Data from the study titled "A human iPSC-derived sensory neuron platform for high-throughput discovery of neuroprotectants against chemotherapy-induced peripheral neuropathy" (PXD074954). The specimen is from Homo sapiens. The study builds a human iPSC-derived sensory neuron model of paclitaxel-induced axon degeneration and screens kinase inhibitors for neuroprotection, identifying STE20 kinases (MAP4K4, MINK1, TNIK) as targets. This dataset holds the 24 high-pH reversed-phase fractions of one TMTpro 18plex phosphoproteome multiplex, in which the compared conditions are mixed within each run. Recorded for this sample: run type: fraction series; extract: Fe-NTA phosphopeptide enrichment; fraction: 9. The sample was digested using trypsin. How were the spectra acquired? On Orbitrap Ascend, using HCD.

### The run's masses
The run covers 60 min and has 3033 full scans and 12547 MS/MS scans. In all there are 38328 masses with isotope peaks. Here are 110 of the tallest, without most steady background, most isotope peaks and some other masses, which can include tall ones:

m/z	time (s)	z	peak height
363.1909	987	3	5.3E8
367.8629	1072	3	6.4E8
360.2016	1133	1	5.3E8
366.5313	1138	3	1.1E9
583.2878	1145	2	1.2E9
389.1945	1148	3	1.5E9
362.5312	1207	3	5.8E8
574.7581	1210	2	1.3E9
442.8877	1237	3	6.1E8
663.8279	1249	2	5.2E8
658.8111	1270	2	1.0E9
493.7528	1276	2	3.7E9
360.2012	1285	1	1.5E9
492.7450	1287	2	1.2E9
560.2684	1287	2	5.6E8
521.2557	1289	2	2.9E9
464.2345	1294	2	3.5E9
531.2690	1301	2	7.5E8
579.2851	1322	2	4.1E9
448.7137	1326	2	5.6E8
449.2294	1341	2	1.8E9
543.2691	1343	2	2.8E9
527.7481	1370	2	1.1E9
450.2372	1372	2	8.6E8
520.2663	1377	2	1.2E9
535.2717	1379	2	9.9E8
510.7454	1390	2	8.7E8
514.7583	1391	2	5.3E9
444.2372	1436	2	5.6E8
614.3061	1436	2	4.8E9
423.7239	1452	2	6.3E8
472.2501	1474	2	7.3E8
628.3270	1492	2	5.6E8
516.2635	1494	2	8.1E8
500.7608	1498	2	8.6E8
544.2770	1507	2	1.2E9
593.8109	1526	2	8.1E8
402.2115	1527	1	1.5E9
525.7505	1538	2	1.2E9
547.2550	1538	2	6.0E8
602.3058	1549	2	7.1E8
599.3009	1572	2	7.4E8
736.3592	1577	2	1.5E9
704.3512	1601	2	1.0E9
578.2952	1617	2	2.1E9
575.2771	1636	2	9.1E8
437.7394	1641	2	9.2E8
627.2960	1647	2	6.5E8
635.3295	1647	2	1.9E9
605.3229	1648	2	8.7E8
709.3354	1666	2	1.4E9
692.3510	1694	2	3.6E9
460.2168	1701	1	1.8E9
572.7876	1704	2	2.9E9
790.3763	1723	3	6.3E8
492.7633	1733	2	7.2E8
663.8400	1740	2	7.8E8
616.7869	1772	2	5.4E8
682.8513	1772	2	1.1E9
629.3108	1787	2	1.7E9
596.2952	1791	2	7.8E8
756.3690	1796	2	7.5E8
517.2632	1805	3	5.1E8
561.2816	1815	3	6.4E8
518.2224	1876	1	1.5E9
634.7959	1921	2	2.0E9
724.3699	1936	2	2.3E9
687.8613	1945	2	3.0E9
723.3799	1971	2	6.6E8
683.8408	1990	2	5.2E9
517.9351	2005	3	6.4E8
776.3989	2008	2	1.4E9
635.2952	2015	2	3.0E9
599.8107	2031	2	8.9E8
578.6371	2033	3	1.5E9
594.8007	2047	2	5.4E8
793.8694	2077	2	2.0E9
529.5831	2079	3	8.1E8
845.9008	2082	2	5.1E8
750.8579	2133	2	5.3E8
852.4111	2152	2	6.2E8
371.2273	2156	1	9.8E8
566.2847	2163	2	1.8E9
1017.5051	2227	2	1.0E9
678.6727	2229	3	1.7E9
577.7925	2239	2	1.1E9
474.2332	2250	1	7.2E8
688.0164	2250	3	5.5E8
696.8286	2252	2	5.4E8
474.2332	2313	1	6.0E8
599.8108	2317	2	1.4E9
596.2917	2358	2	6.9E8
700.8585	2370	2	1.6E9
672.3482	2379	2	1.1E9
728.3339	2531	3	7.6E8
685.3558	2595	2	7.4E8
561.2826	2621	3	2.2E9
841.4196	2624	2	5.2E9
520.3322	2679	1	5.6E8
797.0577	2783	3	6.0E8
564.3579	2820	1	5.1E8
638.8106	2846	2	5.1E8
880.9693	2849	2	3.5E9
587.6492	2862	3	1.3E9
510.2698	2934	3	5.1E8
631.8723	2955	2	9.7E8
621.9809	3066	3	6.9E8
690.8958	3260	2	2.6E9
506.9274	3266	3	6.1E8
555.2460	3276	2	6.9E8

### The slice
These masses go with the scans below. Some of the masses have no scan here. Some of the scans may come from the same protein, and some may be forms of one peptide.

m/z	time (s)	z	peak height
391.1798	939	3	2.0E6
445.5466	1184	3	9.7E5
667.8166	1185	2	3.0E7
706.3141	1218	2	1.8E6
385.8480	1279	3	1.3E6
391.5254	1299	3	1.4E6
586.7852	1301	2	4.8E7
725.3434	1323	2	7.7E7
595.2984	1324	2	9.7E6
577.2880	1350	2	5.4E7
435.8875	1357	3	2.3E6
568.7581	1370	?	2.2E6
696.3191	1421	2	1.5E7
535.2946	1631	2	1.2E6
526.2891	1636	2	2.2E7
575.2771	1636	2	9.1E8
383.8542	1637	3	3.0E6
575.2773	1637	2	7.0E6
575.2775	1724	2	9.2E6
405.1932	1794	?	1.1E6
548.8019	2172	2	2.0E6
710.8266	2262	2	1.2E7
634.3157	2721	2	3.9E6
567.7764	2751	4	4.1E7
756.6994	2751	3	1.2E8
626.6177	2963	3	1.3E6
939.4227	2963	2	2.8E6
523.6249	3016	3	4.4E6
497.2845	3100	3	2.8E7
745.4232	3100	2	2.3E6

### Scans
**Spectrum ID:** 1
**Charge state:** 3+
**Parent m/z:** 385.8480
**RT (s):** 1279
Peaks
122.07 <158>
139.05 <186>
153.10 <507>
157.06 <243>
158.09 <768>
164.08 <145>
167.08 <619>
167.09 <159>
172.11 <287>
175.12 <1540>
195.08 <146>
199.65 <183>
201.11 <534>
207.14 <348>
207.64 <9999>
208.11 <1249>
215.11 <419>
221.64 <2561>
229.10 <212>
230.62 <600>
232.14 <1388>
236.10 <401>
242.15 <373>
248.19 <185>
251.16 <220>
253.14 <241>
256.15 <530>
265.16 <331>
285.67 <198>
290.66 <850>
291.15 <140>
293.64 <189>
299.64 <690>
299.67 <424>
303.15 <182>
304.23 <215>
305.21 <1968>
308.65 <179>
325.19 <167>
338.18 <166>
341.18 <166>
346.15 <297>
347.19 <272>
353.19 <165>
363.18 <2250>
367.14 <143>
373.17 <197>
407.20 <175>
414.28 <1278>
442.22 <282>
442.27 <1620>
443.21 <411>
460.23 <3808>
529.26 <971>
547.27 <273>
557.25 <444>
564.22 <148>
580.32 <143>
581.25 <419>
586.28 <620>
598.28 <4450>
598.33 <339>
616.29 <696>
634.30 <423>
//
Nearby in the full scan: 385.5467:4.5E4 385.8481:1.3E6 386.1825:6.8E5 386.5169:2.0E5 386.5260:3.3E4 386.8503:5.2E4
Matches:
1) [TMTpro]-HS[Phospho]SPMGR, probability 55%
2) [TMTpro]-HSS[Phospho]PMGR, probability 45%
These differ only in where the modification sits.
Interpreted peaks (best match):
- y1, 175.12
- y2, 232.14
- y3, 363.18
- y4, 460.23
- y4++, 230.62
- y5, 547.27
- b1, 442.27
- b1++, 221.64
- y1-NH3, 158.09
- y2-NH3, 215.11
- y3-NH3, 346.15
- y4-NH3, 443.21
- y5-H2O, 529.26
- y6-H3PO4, 616.29
- y6-H3PO4++, 308.65
- b2-H3PO4++, 256.15
- b3-H3PO4, 598.33
- b3-H3PO4++, 299.67
- b6-H3PO4++, 442.22
- a1, 414.28
- precursor-H3PO4+++, 353.19
- int. PM-CO, 201.11
- int. PM, 229.10
- cleaved tag, 305.21

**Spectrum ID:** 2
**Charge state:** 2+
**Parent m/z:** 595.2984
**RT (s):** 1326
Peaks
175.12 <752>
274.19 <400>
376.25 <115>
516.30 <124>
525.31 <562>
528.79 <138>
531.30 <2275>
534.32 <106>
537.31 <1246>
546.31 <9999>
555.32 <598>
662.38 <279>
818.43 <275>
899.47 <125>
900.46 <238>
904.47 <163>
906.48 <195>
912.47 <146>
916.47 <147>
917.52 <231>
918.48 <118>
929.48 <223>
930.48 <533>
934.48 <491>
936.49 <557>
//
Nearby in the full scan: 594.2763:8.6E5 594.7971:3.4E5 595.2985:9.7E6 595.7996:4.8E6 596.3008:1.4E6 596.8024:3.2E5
Matches:
1) [TMTpro]-ASAQSS[Phospho]VR, probability 50%
2) [TMTpro]-ASAQS[Phospho]SVR, probability 45%
These differ only in where the modification sits.
Interpreted peaks (best match):
- y1, 175.12
- y2, 274.19
- b1, 376.25
- b3, 534.32
- b4, 662.38
- b6-H3PO4, 818.43
- precursor-H3PO4++, 546.31

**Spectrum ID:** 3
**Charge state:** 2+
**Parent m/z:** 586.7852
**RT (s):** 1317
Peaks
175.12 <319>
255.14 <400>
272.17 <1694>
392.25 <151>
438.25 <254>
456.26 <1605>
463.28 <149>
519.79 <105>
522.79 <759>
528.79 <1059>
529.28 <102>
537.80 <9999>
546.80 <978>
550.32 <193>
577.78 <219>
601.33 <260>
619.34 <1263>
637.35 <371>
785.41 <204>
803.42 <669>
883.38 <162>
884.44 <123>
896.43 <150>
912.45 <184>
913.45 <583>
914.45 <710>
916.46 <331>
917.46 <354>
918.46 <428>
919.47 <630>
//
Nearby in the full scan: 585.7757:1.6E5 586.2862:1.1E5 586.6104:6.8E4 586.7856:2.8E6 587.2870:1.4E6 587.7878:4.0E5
Matches:
1) [TMTpro]-SASS[Phospho]PSPR, probability 60%
2) [TMTpro]-SASSPS[Phospho]PR, probability 40%
These differ only in where the modification sits.
Interpreted peaks (best match):
- y1, 175.12
- y2, 272.17
- y4, 456.26
- b1, 392.25
- b2, 463.28
- b3, 550.32
- y2-NH3, 255.14
- y4-H2O, 438.25
- b4-H3PO4, 619.34
- b6-H3PO4, 803.42
- b6-H2O, 883.38
- precursor-H3PO4++, 537.80
- precursor-H2O++, 577.78

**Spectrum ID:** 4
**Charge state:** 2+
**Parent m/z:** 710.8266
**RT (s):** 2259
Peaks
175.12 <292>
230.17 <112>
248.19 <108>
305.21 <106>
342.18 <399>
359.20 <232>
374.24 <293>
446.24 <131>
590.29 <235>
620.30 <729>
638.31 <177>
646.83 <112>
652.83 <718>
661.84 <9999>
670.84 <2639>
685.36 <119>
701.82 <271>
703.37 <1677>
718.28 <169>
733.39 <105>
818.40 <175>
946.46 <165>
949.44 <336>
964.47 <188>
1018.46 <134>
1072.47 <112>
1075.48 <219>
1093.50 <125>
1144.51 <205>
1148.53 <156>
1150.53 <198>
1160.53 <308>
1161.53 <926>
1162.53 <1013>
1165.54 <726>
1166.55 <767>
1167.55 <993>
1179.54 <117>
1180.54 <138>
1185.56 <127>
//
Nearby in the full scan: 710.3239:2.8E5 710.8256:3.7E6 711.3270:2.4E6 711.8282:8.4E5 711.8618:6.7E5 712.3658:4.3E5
Matches:
1) [TMTpro]-S[Phospho]MDLGSSPSR, probability 99%
Interpreted peaks:
- y1, 175.12
- y3, 359.20
- y4, 446.24
- y6, 590.29
- y7, 703.37
- y8, 818.40
- y9, 949.44
- b3, 718.28
- y3-NH3, 342.18
- y7-H2O, 685.36
- b3-H3PO4, 620.30
- b4-H3PO4, 733.39
- b7-H3PO4, 964.47
- precursor-H3PO4++, 661.84
- precursor-H2O++, 701.82
- cleaved tag, 305.21

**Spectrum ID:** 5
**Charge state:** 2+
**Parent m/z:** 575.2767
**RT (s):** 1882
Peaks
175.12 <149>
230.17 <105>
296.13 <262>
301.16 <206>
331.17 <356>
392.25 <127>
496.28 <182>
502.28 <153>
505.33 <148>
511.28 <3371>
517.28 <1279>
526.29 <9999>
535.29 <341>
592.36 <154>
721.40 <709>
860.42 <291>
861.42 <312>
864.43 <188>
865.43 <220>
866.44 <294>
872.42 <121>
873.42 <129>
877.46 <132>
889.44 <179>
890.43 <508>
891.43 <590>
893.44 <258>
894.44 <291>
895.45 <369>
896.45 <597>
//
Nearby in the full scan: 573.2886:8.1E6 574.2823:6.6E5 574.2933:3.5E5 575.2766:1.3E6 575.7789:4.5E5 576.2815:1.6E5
Matches:
1) [TMTpro]-SISESS[Phospho]R, probability 50%
2) [TMTpro]-SISES[Phospho]SR, probability 45%
These differ only in where the modification sits.
Interpreted peaks (best match):
- y1, 175.12
- b1, 392.25
- b2, 505.33
- b3, 592.36
- b4, 721.40
- y3-H3PO4, 331.17
- b6-H3PO4, 877.46
- precursor-H3PO4++, 526.29

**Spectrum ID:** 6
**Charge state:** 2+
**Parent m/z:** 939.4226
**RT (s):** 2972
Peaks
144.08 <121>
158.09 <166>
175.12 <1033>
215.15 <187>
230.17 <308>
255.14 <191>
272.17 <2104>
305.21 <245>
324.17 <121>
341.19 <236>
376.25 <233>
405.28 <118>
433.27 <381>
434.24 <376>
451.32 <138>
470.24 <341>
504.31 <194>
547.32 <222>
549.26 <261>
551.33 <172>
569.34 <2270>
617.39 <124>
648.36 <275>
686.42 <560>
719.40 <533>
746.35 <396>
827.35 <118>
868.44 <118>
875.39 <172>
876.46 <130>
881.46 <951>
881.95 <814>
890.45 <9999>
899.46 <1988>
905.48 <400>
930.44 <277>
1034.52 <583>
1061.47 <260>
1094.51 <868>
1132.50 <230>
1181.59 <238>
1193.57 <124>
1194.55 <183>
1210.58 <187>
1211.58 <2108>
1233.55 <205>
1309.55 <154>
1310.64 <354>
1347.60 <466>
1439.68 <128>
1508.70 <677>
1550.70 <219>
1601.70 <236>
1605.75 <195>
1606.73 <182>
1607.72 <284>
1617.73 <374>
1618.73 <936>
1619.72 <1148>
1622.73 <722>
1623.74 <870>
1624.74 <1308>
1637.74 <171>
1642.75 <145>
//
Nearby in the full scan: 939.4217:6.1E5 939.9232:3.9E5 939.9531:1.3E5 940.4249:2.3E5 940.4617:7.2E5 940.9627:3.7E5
Matches:
1) [TMTpro]-QNTAWEFEES[Phospho]PR, probability 99%
Interpreted peaks:
- y1, 175.12
- y2, 272.17
- b1, 433.27
- b2, 547.32
- b3, 648.36
- b4, 719.40
- b5, 905.48
- b6, 1034.52
- b7, 1181.59
- b8, 1310.64
- b9, 1439.68
- y1-NH3, 158.09
- y2-NH3, 255.14
- y3-H3PO4, 341.19
- y4-H3PO4, 470.24
- y6-H3PO4, 746.35
- y7-H3PO4, 875.39
- y8-H3PO4, 1061.47
- y9-H3PO4, 1132.50
- y10-H3PO4, 1233.55
- y11-H3PO4, 1347.60
- b10-H3PO4, 1508.70
- b11-H3PO4, 1605.75
- a1, 405.28
- cleaved tag, 305.21

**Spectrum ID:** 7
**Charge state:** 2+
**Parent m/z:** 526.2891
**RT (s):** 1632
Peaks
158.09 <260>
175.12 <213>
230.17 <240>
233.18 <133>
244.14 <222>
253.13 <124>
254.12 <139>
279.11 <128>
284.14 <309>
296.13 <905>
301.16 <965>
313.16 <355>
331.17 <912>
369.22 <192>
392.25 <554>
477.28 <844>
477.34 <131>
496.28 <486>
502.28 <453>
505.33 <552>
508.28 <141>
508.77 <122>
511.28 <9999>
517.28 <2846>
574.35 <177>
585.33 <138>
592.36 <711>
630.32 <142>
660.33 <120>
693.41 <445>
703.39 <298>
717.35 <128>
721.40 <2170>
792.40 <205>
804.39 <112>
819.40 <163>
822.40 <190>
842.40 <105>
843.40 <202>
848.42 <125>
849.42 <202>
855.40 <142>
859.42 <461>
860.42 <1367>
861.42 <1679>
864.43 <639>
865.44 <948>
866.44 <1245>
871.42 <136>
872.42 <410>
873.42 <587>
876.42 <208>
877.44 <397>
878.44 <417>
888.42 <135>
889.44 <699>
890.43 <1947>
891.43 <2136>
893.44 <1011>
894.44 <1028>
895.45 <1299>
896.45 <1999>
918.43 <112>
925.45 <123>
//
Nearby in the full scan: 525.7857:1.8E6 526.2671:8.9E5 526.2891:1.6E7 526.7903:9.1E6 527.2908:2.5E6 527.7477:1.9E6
Matches:
1) [TMTpro]-SISESS[Dehydrated]R, probability 80%
2) [TMTpro]-SISES[Dehydrated]SR, probability 10%
These differ only in where the modification sits.
Interpreted peaks (best match):
- y1, 175.12
- y2, 244.14
- y3, 331.17
- y6, 660.33
- b1, 392.25
- b2, 505.33
- b3, 592.36
- b4, 721.40
- y1-NH3, 158.09
- y3-H2O, 313.16
- b3-H2O, 574.35
- b4-H2O, 703.39
- a2, 477.34
- a4, 693.41
- precursor-H2O++, 517.28

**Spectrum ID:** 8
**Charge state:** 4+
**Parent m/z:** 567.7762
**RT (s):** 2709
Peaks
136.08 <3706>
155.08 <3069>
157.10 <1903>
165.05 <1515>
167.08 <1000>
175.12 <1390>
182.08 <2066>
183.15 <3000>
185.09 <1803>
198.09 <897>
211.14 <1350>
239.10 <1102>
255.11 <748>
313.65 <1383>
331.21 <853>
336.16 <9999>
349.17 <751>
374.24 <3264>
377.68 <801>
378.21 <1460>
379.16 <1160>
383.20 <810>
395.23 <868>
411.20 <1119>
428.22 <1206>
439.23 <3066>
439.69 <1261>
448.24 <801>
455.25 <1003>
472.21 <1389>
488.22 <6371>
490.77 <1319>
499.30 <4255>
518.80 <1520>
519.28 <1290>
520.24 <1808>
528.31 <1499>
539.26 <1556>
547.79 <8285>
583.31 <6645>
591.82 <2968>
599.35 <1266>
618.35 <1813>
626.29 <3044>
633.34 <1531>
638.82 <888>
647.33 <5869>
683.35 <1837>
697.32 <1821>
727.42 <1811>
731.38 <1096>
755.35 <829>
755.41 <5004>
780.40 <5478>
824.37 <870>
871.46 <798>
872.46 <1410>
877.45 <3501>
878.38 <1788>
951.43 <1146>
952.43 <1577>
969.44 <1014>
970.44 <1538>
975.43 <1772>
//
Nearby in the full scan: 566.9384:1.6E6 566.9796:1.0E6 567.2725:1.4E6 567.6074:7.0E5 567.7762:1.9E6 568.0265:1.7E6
Matches:
1) [TMTpro]-GAGAGHPGAGGAQPPDS[Phospho]PAGVR, probability 99%
Interpreted peaks:
- y1, 175.12
- y3, 331.21
- y5, 499.30
- y8, 878.38
- y8++, 439.69
- y9, 975.43
- y9++, 488.22
- b5, 618.35
- b6, 755.41
- b6++, 378.21
- b8++, 455.25
- b9++, 490.77
- b10++, 519.28
- b11++, 547.79
- b12++, 583.31
- b13++, 647.33
- b19++, 969.44
- y7-H3PO4, 683.35
- y8-H3PO4, 780.40
- y9-H3PO4, 877.45
- y9-H3PO4++, 439.23
- b13-NH3++, 638.82
- a6, 727.42
- int. PG, 155.08
- int. GV, 157.10
- int. PGAGGA, 411.20

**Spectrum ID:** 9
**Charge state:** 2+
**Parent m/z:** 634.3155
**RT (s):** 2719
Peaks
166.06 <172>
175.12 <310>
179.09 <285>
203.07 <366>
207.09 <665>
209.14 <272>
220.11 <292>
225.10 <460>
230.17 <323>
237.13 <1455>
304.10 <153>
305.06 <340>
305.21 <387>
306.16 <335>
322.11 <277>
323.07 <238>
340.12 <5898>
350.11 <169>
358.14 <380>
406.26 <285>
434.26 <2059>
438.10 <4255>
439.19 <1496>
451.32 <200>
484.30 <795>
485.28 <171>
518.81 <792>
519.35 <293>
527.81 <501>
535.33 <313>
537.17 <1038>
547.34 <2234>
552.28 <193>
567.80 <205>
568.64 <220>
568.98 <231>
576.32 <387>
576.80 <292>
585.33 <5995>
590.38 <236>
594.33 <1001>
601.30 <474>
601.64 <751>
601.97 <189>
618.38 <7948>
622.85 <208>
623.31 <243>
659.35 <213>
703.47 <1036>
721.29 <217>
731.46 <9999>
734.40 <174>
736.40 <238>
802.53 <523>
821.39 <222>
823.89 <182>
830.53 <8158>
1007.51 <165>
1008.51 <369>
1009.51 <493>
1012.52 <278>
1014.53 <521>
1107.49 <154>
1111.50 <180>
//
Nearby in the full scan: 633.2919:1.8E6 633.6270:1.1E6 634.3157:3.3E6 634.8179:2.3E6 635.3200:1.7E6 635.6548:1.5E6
Matches:
1) [TMTpro]-EIAIVHS[Phospho]D, probability 99%
Interpreted peaks:
- y3, 438.10
- y4, 537.17
- y6, 721.29
- b1, 434.26
- b2, 547.34
- b3, 618.38
- b4, 731.46
- b5, 830.53
- b6++, 484.30
- b7++, 567.80
- y2-H3PO4, 203.07
- y3-H3PO4, 340.12
- y4-H3PO4, 439.19
- y5-H3PO4, 552.28
- y6-H3PO4, 623.31
- y7-H3PO4, 736.40
- b7-H3PO4++, 518.81
- a1, 406.26
- a2, 519.35
- a3, 590.38
- a4, 703.47
- a5, 802.53
- precursor-H3PO4++, 585.33
- int. VH-CO, 209.14
- int. VH, 237.13
- int. HS[Phospho], 305.06
- cleaved tag, 305.21

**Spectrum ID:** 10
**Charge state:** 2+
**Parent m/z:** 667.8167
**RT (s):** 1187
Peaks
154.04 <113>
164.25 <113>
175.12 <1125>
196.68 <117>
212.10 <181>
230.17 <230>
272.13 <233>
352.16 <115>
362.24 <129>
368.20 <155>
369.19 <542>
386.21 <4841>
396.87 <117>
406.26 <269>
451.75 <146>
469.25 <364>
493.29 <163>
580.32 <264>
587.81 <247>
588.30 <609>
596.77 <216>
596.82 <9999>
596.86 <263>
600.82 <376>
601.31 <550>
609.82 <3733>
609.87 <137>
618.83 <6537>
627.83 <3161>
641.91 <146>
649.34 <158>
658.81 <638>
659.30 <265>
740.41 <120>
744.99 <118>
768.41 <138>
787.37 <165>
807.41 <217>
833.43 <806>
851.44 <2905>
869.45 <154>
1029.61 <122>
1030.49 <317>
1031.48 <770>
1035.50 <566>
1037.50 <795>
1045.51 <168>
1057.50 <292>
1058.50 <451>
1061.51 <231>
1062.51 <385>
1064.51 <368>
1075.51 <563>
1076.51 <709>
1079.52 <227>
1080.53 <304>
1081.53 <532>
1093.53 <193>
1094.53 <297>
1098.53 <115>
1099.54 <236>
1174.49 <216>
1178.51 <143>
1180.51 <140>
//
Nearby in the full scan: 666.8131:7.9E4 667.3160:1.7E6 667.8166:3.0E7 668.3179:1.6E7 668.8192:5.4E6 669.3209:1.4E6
Matches:
1) [TMTpro]-TSSSTT[Phospho]PNR, probability 90%
2) [TMTpro]-TSSS[Phospho]TTPNR, probability 5%
These differ only in where the modification sits.
Interpreted peaks (best match):
- y1, 175.12
- y3, 386.21
- b1, 406.26
- b2, 493.29
- b3, 580.32
- b5, 768.41
- y2-NH3, 272.13
- y3-H2O, 368.20
- y3-NH3, 369.19
- y4-H3PO4, 469.25
- b4-H2O, 649.34
- b6-H3PO4, 851.44
- a5, 740.41
- precursor-H3PO4++, 618.83
- precursor-H2O++, 658.81
- precursor-NH3++, 659.30

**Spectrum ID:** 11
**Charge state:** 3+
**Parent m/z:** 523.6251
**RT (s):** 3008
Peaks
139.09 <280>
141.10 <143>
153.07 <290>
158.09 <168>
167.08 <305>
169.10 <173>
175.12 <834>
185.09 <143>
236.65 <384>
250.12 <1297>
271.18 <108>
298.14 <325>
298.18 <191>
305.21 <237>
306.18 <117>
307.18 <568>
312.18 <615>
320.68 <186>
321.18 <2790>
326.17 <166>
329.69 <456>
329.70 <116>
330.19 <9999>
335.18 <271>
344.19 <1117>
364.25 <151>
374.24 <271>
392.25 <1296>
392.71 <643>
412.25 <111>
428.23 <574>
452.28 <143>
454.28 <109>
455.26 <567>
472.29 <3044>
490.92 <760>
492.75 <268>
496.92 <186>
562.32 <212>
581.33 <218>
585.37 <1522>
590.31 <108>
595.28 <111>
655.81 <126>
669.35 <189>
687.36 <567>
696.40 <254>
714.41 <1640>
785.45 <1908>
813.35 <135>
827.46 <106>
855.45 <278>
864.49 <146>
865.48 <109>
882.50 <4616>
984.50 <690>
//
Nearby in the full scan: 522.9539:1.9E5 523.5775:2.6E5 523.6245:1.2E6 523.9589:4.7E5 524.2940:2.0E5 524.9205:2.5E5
Matches:
1) [TMTpro]-SES[Dehydrated]PPAELPSLR, probability 70%
2) [TMTpro]-S[Dehydrated]ESPPAELPSLR, probability 10%
3) [TMTpro]-SE[Dehydrated]SPPAELPSLR, probability 5%
These differ only in where the modification sits.
Interpreted peaks (best match):
- y1, 175.12
- y4, 472.29
- y4++, 236.65
- y5, 585.37
- y6, 714.41
- y7, 785.45
- y8, 882.50
- b1, 392.25
- b3, 590.31
- b4, 687.36
- b6, 855.45
- b7, 984.50
- y1-NH3, 158.09
- y2-NH3, 271.18
- y4-H2O, 454.28
- y4-NH3, 455.26
- y6-H2O, 696.40
- y8-H2O, 864.49
- y8-NH3, 865.48
- b4-H2O, 669.35
- a1, 364.25
- a3, 562.32
- a6, 827.46
- int. S[Dehydrated]P-CO, 139.09
- int. PA-CO, 141.10
- int. S[Dehydrated]P, 167.08
- int. PA, 169.10
- int. PS, 185.09
- int. PAE, 298.14
- int. LPS, 298.18
- cleaved tag, 305.21

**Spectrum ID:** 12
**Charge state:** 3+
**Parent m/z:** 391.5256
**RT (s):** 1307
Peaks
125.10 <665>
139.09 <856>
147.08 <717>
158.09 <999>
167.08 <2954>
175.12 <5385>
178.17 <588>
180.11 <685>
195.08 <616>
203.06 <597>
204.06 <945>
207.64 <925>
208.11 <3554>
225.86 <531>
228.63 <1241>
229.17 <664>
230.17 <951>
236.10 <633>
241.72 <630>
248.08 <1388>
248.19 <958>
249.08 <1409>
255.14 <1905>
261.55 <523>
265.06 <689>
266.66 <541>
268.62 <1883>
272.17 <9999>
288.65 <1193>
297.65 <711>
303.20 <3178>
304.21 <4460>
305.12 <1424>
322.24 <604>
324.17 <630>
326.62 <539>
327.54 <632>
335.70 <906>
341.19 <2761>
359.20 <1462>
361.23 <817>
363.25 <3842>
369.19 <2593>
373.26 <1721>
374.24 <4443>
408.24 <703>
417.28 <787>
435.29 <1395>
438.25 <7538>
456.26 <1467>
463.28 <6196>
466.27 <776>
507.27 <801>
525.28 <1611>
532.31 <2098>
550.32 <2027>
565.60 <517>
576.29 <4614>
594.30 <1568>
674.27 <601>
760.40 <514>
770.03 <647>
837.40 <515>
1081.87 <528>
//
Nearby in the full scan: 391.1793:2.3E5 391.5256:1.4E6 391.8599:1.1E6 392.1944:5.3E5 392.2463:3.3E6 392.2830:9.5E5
Matches:
1) [TMTpro]-SASS[Phospho]PSPR, probability 90%
2) [TMTpro]-SASSPS[Phospho]PR, probability 5%
These differ only in where the modification sits.
Interpreted peaks (best match):
- y1, 175.12
- y2, 272.17
- y3, 359.20
- y4, 456.26
- y4++, 228.63
- b2, 463.28
- b3, 550.32
- y1-NH3, 158.09
- y2-NH3, 255.14
- y3-H2O, 341.19
- y4-H2O, 438.25
- y5-H3PO4, 525.28
- b3-H2O, 532.31
- a2, 435.29
- int. S[Phospho]P, 265.06

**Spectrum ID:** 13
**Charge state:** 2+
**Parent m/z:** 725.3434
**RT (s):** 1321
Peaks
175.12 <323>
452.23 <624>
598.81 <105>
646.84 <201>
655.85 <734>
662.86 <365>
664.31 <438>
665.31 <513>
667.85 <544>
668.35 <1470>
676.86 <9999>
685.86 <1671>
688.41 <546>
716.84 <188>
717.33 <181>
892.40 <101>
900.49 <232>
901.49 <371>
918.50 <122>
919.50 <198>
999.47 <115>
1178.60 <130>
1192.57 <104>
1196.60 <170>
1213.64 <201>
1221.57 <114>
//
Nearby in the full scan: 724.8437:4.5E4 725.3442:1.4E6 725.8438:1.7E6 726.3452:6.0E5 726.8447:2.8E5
Matches:
1) [TMTpro]-RSAS[Phospho]PDYNR, probability 75%
2) [TMTpro]-RS[Phospho]ASPDYNR, probability 15%
These differ only in where the modification sits.
Interpreted peaks (best match):
- y1, 175.12
- y3, 452.23
- y5, 664.31
- b4-H3PO4, 688.41
- b6-H3PO4, 900.49
- precursor-NH3++, 716.84

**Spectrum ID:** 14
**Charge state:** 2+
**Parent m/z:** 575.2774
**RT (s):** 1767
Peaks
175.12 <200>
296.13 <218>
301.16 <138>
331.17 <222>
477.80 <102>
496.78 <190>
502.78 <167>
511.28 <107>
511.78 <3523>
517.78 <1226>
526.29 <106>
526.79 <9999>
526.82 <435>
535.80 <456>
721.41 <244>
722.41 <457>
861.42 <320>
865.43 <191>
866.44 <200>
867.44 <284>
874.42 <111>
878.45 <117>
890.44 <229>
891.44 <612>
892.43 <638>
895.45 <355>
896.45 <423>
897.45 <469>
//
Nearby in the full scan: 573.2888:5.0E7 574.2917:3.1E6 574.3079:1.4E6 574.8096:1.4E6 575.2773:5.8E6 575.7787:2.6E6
Matches:
1) [TMTpro]-SISES[Phospho]SR, probability 45%
2) [TMTpro]-SISESS[Phospho]R, probability 45%
These differ only in where the modification sits.
Interpreted peaks (best match):
- y1, 175.12
- b4, 721.41
- y3-H3PO4, 331.17
- precursor-H3PO4++, 526.29

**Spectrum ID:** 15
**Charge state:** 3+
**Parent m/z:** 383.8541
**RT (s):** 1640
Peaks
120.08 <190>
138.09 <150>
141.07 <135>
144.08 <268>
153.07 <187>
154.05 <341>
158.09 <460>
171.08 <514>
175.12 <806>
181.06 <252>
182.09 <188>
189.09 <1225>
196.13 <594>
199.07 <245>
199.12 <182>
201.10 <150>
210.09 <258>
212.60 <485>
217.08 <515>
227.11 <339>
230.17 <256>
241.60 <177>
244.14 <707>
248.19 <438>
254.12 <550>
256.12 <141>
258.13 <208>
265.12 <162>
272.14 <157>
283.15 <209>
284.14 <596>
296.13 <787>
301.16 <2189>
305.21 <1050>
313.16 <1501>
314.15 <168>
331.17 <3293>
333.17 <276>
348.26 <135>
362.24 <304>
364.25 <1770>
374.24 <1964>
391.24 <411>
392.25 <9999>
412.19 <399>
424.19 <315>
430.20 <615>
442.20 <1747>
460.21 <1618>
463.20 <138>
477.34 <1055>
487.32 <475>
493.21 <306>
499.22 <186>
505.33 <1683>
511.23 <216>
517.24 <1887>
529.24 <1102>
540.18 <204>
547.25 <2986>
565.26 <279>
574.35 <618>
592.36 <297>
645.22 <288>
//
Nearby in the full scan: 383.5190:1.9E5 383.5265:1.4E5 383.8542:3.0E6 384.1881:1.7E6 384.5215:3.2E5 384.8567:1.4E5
Matches:
1) [TMTpro]-SISESS[Phospho]R, probability 90%
2) [TMTpro]-SISES[Phospho]SR, probability 10%
These differ only in where the modification sits.
Interpreted peaks (best match):
- y1, 175.12
- y5, 645.22
- b1, 392.25
- b2, 505.33
- b3, 592.36
- y1-NH3, 158.09
- y2-H3PO4, 244.14
- y3-H3PO4, 331.17
- y4-H3PO4, 460.21
- y4-H2O, 540.18
- y5-H3PO4, 547.25
- b2-H2O, 487.32
- b3-H2O, 574.35
- a1, 364.25
- a2, 477.34
- int. SE-CO, 189.09
- int. SE-H2O, 199.07
- int. SE, 217.08
- cleaved tag, 305.21

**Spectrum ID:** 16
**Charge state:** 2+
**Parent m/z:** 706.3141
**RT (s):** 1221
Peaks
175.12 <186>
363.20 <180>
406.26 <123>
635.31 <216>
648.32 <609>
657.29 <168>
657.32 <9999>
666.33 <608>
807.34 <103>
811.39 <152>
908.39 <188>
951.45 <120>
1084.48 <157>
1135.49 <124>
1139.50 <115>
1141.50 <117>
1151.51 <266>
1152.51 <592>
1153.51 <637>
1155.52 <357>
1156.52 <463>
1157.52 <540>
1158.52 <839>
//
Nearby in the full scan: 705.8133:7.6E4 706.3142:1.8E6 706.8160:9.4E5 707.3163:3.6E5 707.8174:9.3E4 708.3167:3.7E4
Matches:
1) [TMTpro]-TTGSC[Carbamidomethyl]AS[Phospho]TSR, probability 95%
Interpreted peaks:
- y1, 175.12
- y3, 363.20
- b1, 406.26
- b5, 811.39
- y8-H3PO4, 807.34
- y9-H3PO4, 908.39
- b7-H3PO4, 951.45
- precursor-H3PO4++, 657.32

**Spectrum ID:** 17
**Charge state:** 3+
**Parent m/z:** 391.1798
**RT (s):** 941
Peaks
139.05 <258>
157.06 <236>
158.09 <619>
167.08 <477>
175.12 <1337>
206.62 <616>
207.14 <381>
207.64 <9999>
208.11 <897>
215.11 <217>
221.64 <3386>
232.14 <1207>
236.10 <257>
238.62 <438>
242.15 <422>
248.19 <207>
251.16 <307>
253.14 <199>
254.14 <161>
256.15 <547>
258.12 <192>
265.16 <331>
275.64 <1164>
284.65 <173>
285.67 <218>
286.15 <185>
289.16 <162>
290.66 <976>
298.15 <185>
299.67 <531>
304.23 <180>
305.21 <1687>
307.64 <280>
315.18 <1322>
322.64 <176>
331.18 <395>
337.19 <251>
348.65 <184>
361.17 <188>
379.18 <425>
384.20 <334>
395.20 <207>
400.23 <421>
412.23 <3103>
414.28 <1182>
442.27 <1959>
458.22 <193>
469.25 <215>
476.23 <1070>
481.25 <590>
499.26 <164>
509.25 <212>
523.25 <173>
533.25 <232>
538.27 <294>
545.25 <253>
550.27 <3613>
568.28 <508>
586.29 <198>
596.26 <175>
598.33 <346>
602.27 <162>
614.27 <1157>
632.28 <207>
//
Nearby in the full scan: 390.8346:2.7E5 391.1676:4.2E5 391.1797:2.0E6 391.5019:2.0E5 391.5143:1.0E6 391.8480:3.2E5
Matches:
1) [TMTpro]-HSS[Phospho]PM[Oxidation]GR, probability 80%
2) [TMTpro]-HS[Phospho]SPM[Oxidation]GR, probability 20%
These differ only in where the modification sits.
Interpreted peaks (best match):
- y1, 175.12
- y2, 232.14
- y3, 379.18
- y4, 476.23
- y4++, 238.62
- b1, 442.27
- b1++, 221.64
- b2++, 265.16
- b3++, 348.65
- y1-NH3, 158.09
- y2-NH3, 215.11
- y3-CH4SO, 315.18
- y3-H2O, 361.17
- y4-CH4SO, 412.23
- y4-H2O, 458.22
- y4-CH4SO++, 206.62
- y5-H3PO4, 545.25
- y6-H3PO4, 632.28
- b2-H2O++, 256.15
- b3-H3PO4, 598.33
- b3-H3PO4++, 299.67
- a1, 414.28
- cleaved tag, 305.21

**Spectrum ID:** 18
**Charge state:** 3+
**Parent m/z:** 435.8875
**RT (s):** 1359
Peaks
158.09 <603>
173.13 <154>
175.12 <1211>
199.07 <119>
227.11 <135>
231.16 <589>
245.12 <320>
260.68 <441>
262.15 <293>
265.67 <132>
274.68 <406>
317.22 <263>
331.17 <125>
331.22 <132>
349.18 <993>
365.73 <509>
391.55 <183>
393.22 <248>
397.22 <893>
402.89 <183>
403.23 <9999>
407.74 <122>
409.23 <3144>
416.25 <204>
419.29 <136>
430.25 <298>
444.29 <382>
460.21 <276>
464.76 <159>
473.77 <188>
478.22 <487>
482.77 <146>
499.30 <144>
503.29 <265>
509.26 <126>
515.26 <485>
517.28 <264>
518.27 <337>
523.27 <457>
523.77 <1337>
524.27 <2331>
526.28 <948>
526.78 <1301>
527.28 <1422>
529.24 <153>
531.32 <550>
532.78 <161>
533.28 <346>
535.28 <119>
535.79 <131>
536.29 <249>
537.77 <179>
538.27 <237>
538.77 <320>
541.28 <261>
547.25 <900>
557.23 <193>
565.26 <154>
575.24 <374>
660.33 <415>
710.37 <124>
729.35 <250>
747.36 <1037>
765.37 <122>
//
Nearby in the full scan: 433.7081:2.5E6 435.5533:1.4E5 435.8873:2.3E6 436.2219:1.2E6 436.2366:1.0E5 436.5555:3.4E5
Matches:
1) [TMTpro]-RSIS[Phospho]ESSR, probability 95%
Interpreted peaks:
- y1, 175.12
- y2, 262.15
- y3, 349.18
- y4, 478.22
- b1++, 231.16
- b2++, 274.68
- b3++, 331.22
- y1-NH3, 158.09
- y2-NH3, 245.12
- y3-H2O, 331.17
- y4-H2O, 460.21
- y5-H3PO4, 547.25
- y6-H3PO4, 660.33
- y7-H3PO4, 747.36
- b2-NH3, 531.32
- b2-H2O++, 265.67
- b4-H3PO4++, 365.73
- b5-H3PO4++, 430.25
- b6-H3PO4++, 473.77
- b7-H3PO4++, 517.28
- precursor-H3PO4+++, 403.23

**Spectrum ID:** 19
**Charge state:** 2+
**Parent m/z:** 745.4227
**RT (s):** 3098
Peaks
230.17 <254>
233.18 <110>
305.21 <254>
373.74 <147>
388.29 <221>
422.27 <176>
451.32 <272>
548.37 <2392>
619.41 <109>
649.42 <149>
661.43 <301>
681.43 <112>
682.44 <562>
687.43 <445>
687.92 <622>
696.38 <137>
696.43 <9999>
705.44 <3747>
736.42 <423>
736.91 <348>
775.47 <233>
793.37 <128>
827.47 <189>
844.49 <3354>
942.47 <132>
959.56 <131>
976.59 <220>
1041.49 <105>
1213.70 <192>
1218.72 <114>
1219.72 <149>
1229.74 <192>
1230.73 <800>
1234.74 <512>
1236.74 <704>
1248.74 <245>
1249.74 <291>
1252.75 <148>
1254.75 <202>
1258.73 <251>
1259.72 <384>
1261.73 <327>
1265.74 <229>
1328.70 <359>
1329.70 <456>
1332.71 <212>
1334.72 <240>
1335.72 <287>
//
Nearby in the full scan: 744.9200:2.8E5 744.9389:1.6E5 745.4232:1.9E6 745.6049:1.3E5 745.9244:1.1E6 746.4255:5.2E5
Matches:
1) [TMTpro]-SLRNS[Phospho]PK[TMTpro], probability 98%
Interpreted peaks:
- y1, 451.32
- y2, 548.37
- b3, 661.43
- b4, 775.47
- b5, 942.47
- b5-H3PO4, 844.49
- precursor-H3PO4++, 696.43
- precursor-H2O++, 736.42
- precursor-NH3++, 736.91
- cleaved tag, 305.21

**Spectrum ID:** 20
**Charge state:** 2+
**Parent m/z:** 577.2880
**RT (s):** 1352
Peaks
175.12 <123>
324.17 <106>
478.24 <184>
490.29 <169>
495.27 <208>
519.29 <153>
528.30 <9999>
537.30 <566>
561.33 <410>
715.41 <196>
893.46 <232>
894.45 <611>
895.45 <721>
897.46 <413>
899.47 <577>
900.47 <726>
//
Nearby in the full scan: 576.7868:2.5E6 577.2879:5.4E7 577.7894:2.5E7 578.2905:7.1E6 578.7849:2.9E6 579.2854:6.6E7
Matches:
1) [TMTpro]-GQAPGPS[Phospho]R, probability 99%
Interpreted peaks:
- y1, 175.12
- b2, 490.29
- b3, 561.33
- b5, 715.41
- y5-H3PO4, 495.27
- precursor-H3PO4++, 528.30

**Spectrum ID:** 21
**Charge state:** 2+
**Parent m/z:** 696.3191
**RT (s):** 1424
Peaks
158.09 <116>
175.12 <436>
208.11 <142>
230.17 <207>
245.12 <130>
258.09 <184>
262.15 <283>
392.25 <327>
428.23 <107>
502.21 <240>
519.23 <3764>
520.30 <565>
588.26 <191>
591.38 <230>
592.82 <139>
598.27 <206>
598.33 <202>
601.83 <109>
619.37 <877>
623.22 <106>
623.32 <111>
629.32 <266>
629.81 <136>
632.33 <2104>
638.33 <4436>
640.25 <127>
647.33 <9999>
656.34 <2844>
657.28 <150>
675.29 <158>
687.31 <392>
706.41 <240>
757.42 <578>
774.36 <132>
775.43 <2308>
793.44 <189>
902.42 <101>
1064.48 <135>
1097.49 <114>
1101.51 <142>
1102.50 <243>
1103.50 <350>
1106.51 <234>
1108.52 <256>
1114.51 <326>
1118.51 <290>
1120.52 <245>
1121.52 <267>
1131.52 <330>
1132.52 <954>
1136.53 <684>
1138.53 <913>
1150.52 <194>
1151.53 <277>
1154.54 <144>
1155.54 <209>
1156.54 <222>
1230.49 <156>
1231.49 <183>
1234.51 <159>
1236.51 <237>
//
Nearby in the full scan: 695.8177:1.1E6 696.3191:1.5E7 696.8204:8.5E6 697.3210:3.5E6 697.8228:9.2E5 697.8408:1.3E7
Matches:
1) [TMTpro]-SQVSS[Phospho]PC[Carbamidomethyl]SR, probability 99%
Interpreted peaks:
- y1, 175.12
- y2, 262.15
- y4, 519.23
- b1, 392.25
- b2, 520.30
- b3, 619.37
- b4, 706.41
- y1-NH3, 158.09
- y2-NH3, 245.12
- y4-NH3, 502.21
- y5-H3PO4, 588.26
- y6-H3PO4, 675.29
- y7-H3PO4, 774.36
- y8-H3PO4, 902.42
- b5-H3PO4, 775.43
- a3, 591.38
- precursor-H3PO4++, 647.33
- precursor-H2O++, 687.31
- int. PC[Carbamidomethyl], 258.09

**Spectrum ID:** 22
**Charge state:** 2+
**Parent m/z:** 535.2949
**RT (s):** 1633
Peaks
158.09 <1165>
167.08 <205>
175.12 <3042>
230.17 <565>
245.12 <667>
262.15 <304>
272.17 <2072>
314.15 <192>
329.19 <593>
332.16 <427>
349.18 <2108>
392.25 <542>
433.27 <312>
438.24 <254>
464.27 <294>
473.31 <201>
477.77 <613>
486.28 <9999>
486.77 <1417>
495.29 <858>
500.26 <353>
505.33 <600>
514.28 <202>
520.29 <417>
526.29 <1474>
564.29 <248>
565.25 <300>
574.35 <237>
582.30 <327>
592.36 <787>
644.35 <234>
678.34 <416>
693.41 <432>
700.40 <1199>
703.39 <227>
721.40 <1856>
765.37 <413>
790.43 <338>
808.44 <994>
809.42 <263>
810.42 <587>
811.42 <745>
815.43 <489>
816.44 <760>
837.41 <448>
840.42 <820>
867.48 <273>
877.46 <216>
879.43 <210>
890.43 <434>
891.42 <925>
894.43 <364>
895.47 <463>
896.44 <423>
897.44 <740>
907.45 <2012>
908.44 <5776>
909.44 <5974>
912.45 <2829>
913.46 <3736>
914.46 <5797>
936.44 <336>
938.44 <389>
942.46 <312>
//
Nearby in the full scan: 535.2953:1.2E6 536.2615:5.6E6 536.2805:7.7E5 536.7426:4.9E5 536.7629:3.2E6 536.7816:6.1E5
Compared with scan 15, the neutral mass is about 79.97 Da lighter. Recurring here: that scan's b1, b2, b3 and y1. Shifted by that mass: that scan's y5 to 565.25.
Matches:
1) [TMTpro]-SISESSR, probability 99%
Interpreted peaks:
- y1, 175.12
- y2, 262.15
- y3, 349.18
- y5, 565.25
- y6, 678.34
- b1, 392.25
- b2, 505.33
- b3, 592.36
- b4, 721.40
- b5, 808.44
- b6, 895.47
- y1-NH3, 158.09
- y2-NH3, 245.12
- y3-NH3, 332.16
- b3-H2O, 574.35
- b4-H2O, 703.39
- b5-H2O, 790.43
- b6-H2O, 877.46
- a4, 693.41
- a6, 867.48
- precursor-H2O++, 526.29

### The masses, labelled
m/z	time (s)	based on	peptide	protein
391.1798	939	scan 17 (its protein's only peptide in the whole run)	[TMTpro]-HSS[Phospho]PM[Oxidation]GR (site uncertain)	CLIP2 (rests on one peptide)
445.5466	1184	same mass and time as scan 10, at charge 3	[TMTpro]-TSSSTT[Phospho]PNR (site uncertain)	CIZ1
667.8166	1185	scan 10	[TMTpro]-TSSSTT[Phospho]PNR (site uncertain)	CIZ1
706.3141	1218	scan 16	[TMTpro]-TTGSC[Carbamidomethyl]AS[Phospho]TSR	TRIP12
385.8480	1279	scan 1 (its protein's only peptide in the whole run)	[TMTpro]-HS[Phospho]SPMGR (site uncertain)	CLIP2 (rests on one peptide)
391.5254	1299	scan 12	[TMTpro]-SASS[Phospho]PSPR (site uncertain)	TRIP12
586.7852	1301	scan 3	[TMTpro]-SASS[Phospho]PSPR (site uncertain)	TRIP12
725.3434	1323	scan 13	[TMTpro]-RSAS[Phospho]PDYNR (site uncertain)	TRIP12
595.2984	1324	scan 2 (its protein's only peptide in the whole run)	[TMTpro]-ASAQSS[Phospho]VR (site uncertain)	ACAP2 (rests on one peptide)
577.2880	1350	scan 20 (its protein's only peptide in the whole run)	[TMTpro]-GQAPGPS[Phospho]R	USP2 (rests on one peptide)
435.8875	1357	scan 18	[TMTpro]-RSIS[Phospho]ESSR	PNN
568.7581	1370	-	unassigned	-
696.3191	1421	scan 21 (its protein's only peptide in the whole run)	[TMTpro]-SQVSS[Phospho]PC[Carbamidomethyl]SR	MUTYH (rests on one peptide)
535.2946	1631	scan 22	[TMTpro]-SISESSR	PNN (or a close relative)
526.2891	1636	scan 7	[TMTpro]-SISESS[Dehydrated]R (site uncertain)	PNN (or a close relative)
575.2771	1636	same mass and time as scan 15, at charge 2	[TMTpro]-SISESS[Phospho]R (site uncertain)	PNN (or a close relative)
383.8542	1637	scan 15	[TMTpro]-SISESS[Phospho]R (site uncertain)	PNN (or a close relative)
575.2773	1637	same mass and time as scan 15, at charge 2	[TMTpro]-SISESS[Phospho]R (site uncertain)	PNN (or a close relative)
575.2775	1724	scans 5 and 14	[TMTpro]-SISESS[Phospho]R (site uncertain)	PNN (or a close relative)
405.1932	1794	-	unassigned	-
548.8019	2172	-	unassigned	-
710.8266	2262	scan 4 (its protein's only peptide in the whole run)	[TMTpro]-S[Phospho]MDLGSSPSR	PARD3 (rests on one peptide)
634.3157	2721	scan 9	[TMTpro]-EIAIVHS[Phospho]D	PNN
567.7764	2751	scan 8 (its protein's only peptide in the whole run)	[TMTpro]-GAGAGHPGAGGAQPPDS[Phospho]PAGVR	SNTB1 (rests on one peptide)
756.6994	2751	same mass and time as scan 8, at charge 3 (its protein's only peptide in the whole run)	[TMTpro]-GAGAGHPGAGGAQPPDS[Phospho]PAGVR	SNTB1 (rests on one peptide)
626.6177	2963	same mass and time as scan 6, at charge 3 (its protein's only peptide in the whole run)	[TMTpro]-QNTAWEFEES[Phospho]PR	TNRC6C (rests on one peptide)
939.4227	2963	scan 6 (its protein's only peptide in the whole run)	[TMTpro]-QNTAWEFEES[Phospho]PR	TNRC6C (rests on one peptide)
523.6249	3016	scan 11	[TMTpro]-SES[Dehydrated]PPAELPSLR (site uncertain)	TRIP12
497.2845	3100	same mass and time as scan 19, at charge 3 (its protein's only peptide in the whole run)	[TMTpro]-SLRNS[Phospho]PK[TMTpro]	BICRAL (rests on one peptide)
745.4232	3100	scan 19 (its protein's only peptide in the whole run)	[TMTpro]-SLRNS[Phospho]PK[TMTpro]	BICRAL (rests on one peptide)

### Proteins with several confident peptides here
- Scans 3, 11, 12, 13 and 16: 4 peptides of E3 ubiquitin-protein ligase TRIP12 (TRIP12, Q14669). These scans cover residues 74-82, 236-243, 310-321 and 328-337 of its 1992 residues.
- Scans 5, 7, 9, 14, 15, 18 and 22: 3 peptides of Pinin (PNN, Q9H307). These scans cover residues 341-348 and 689-696 of its 717 residues. 1 of the peptides could also come from a close relative.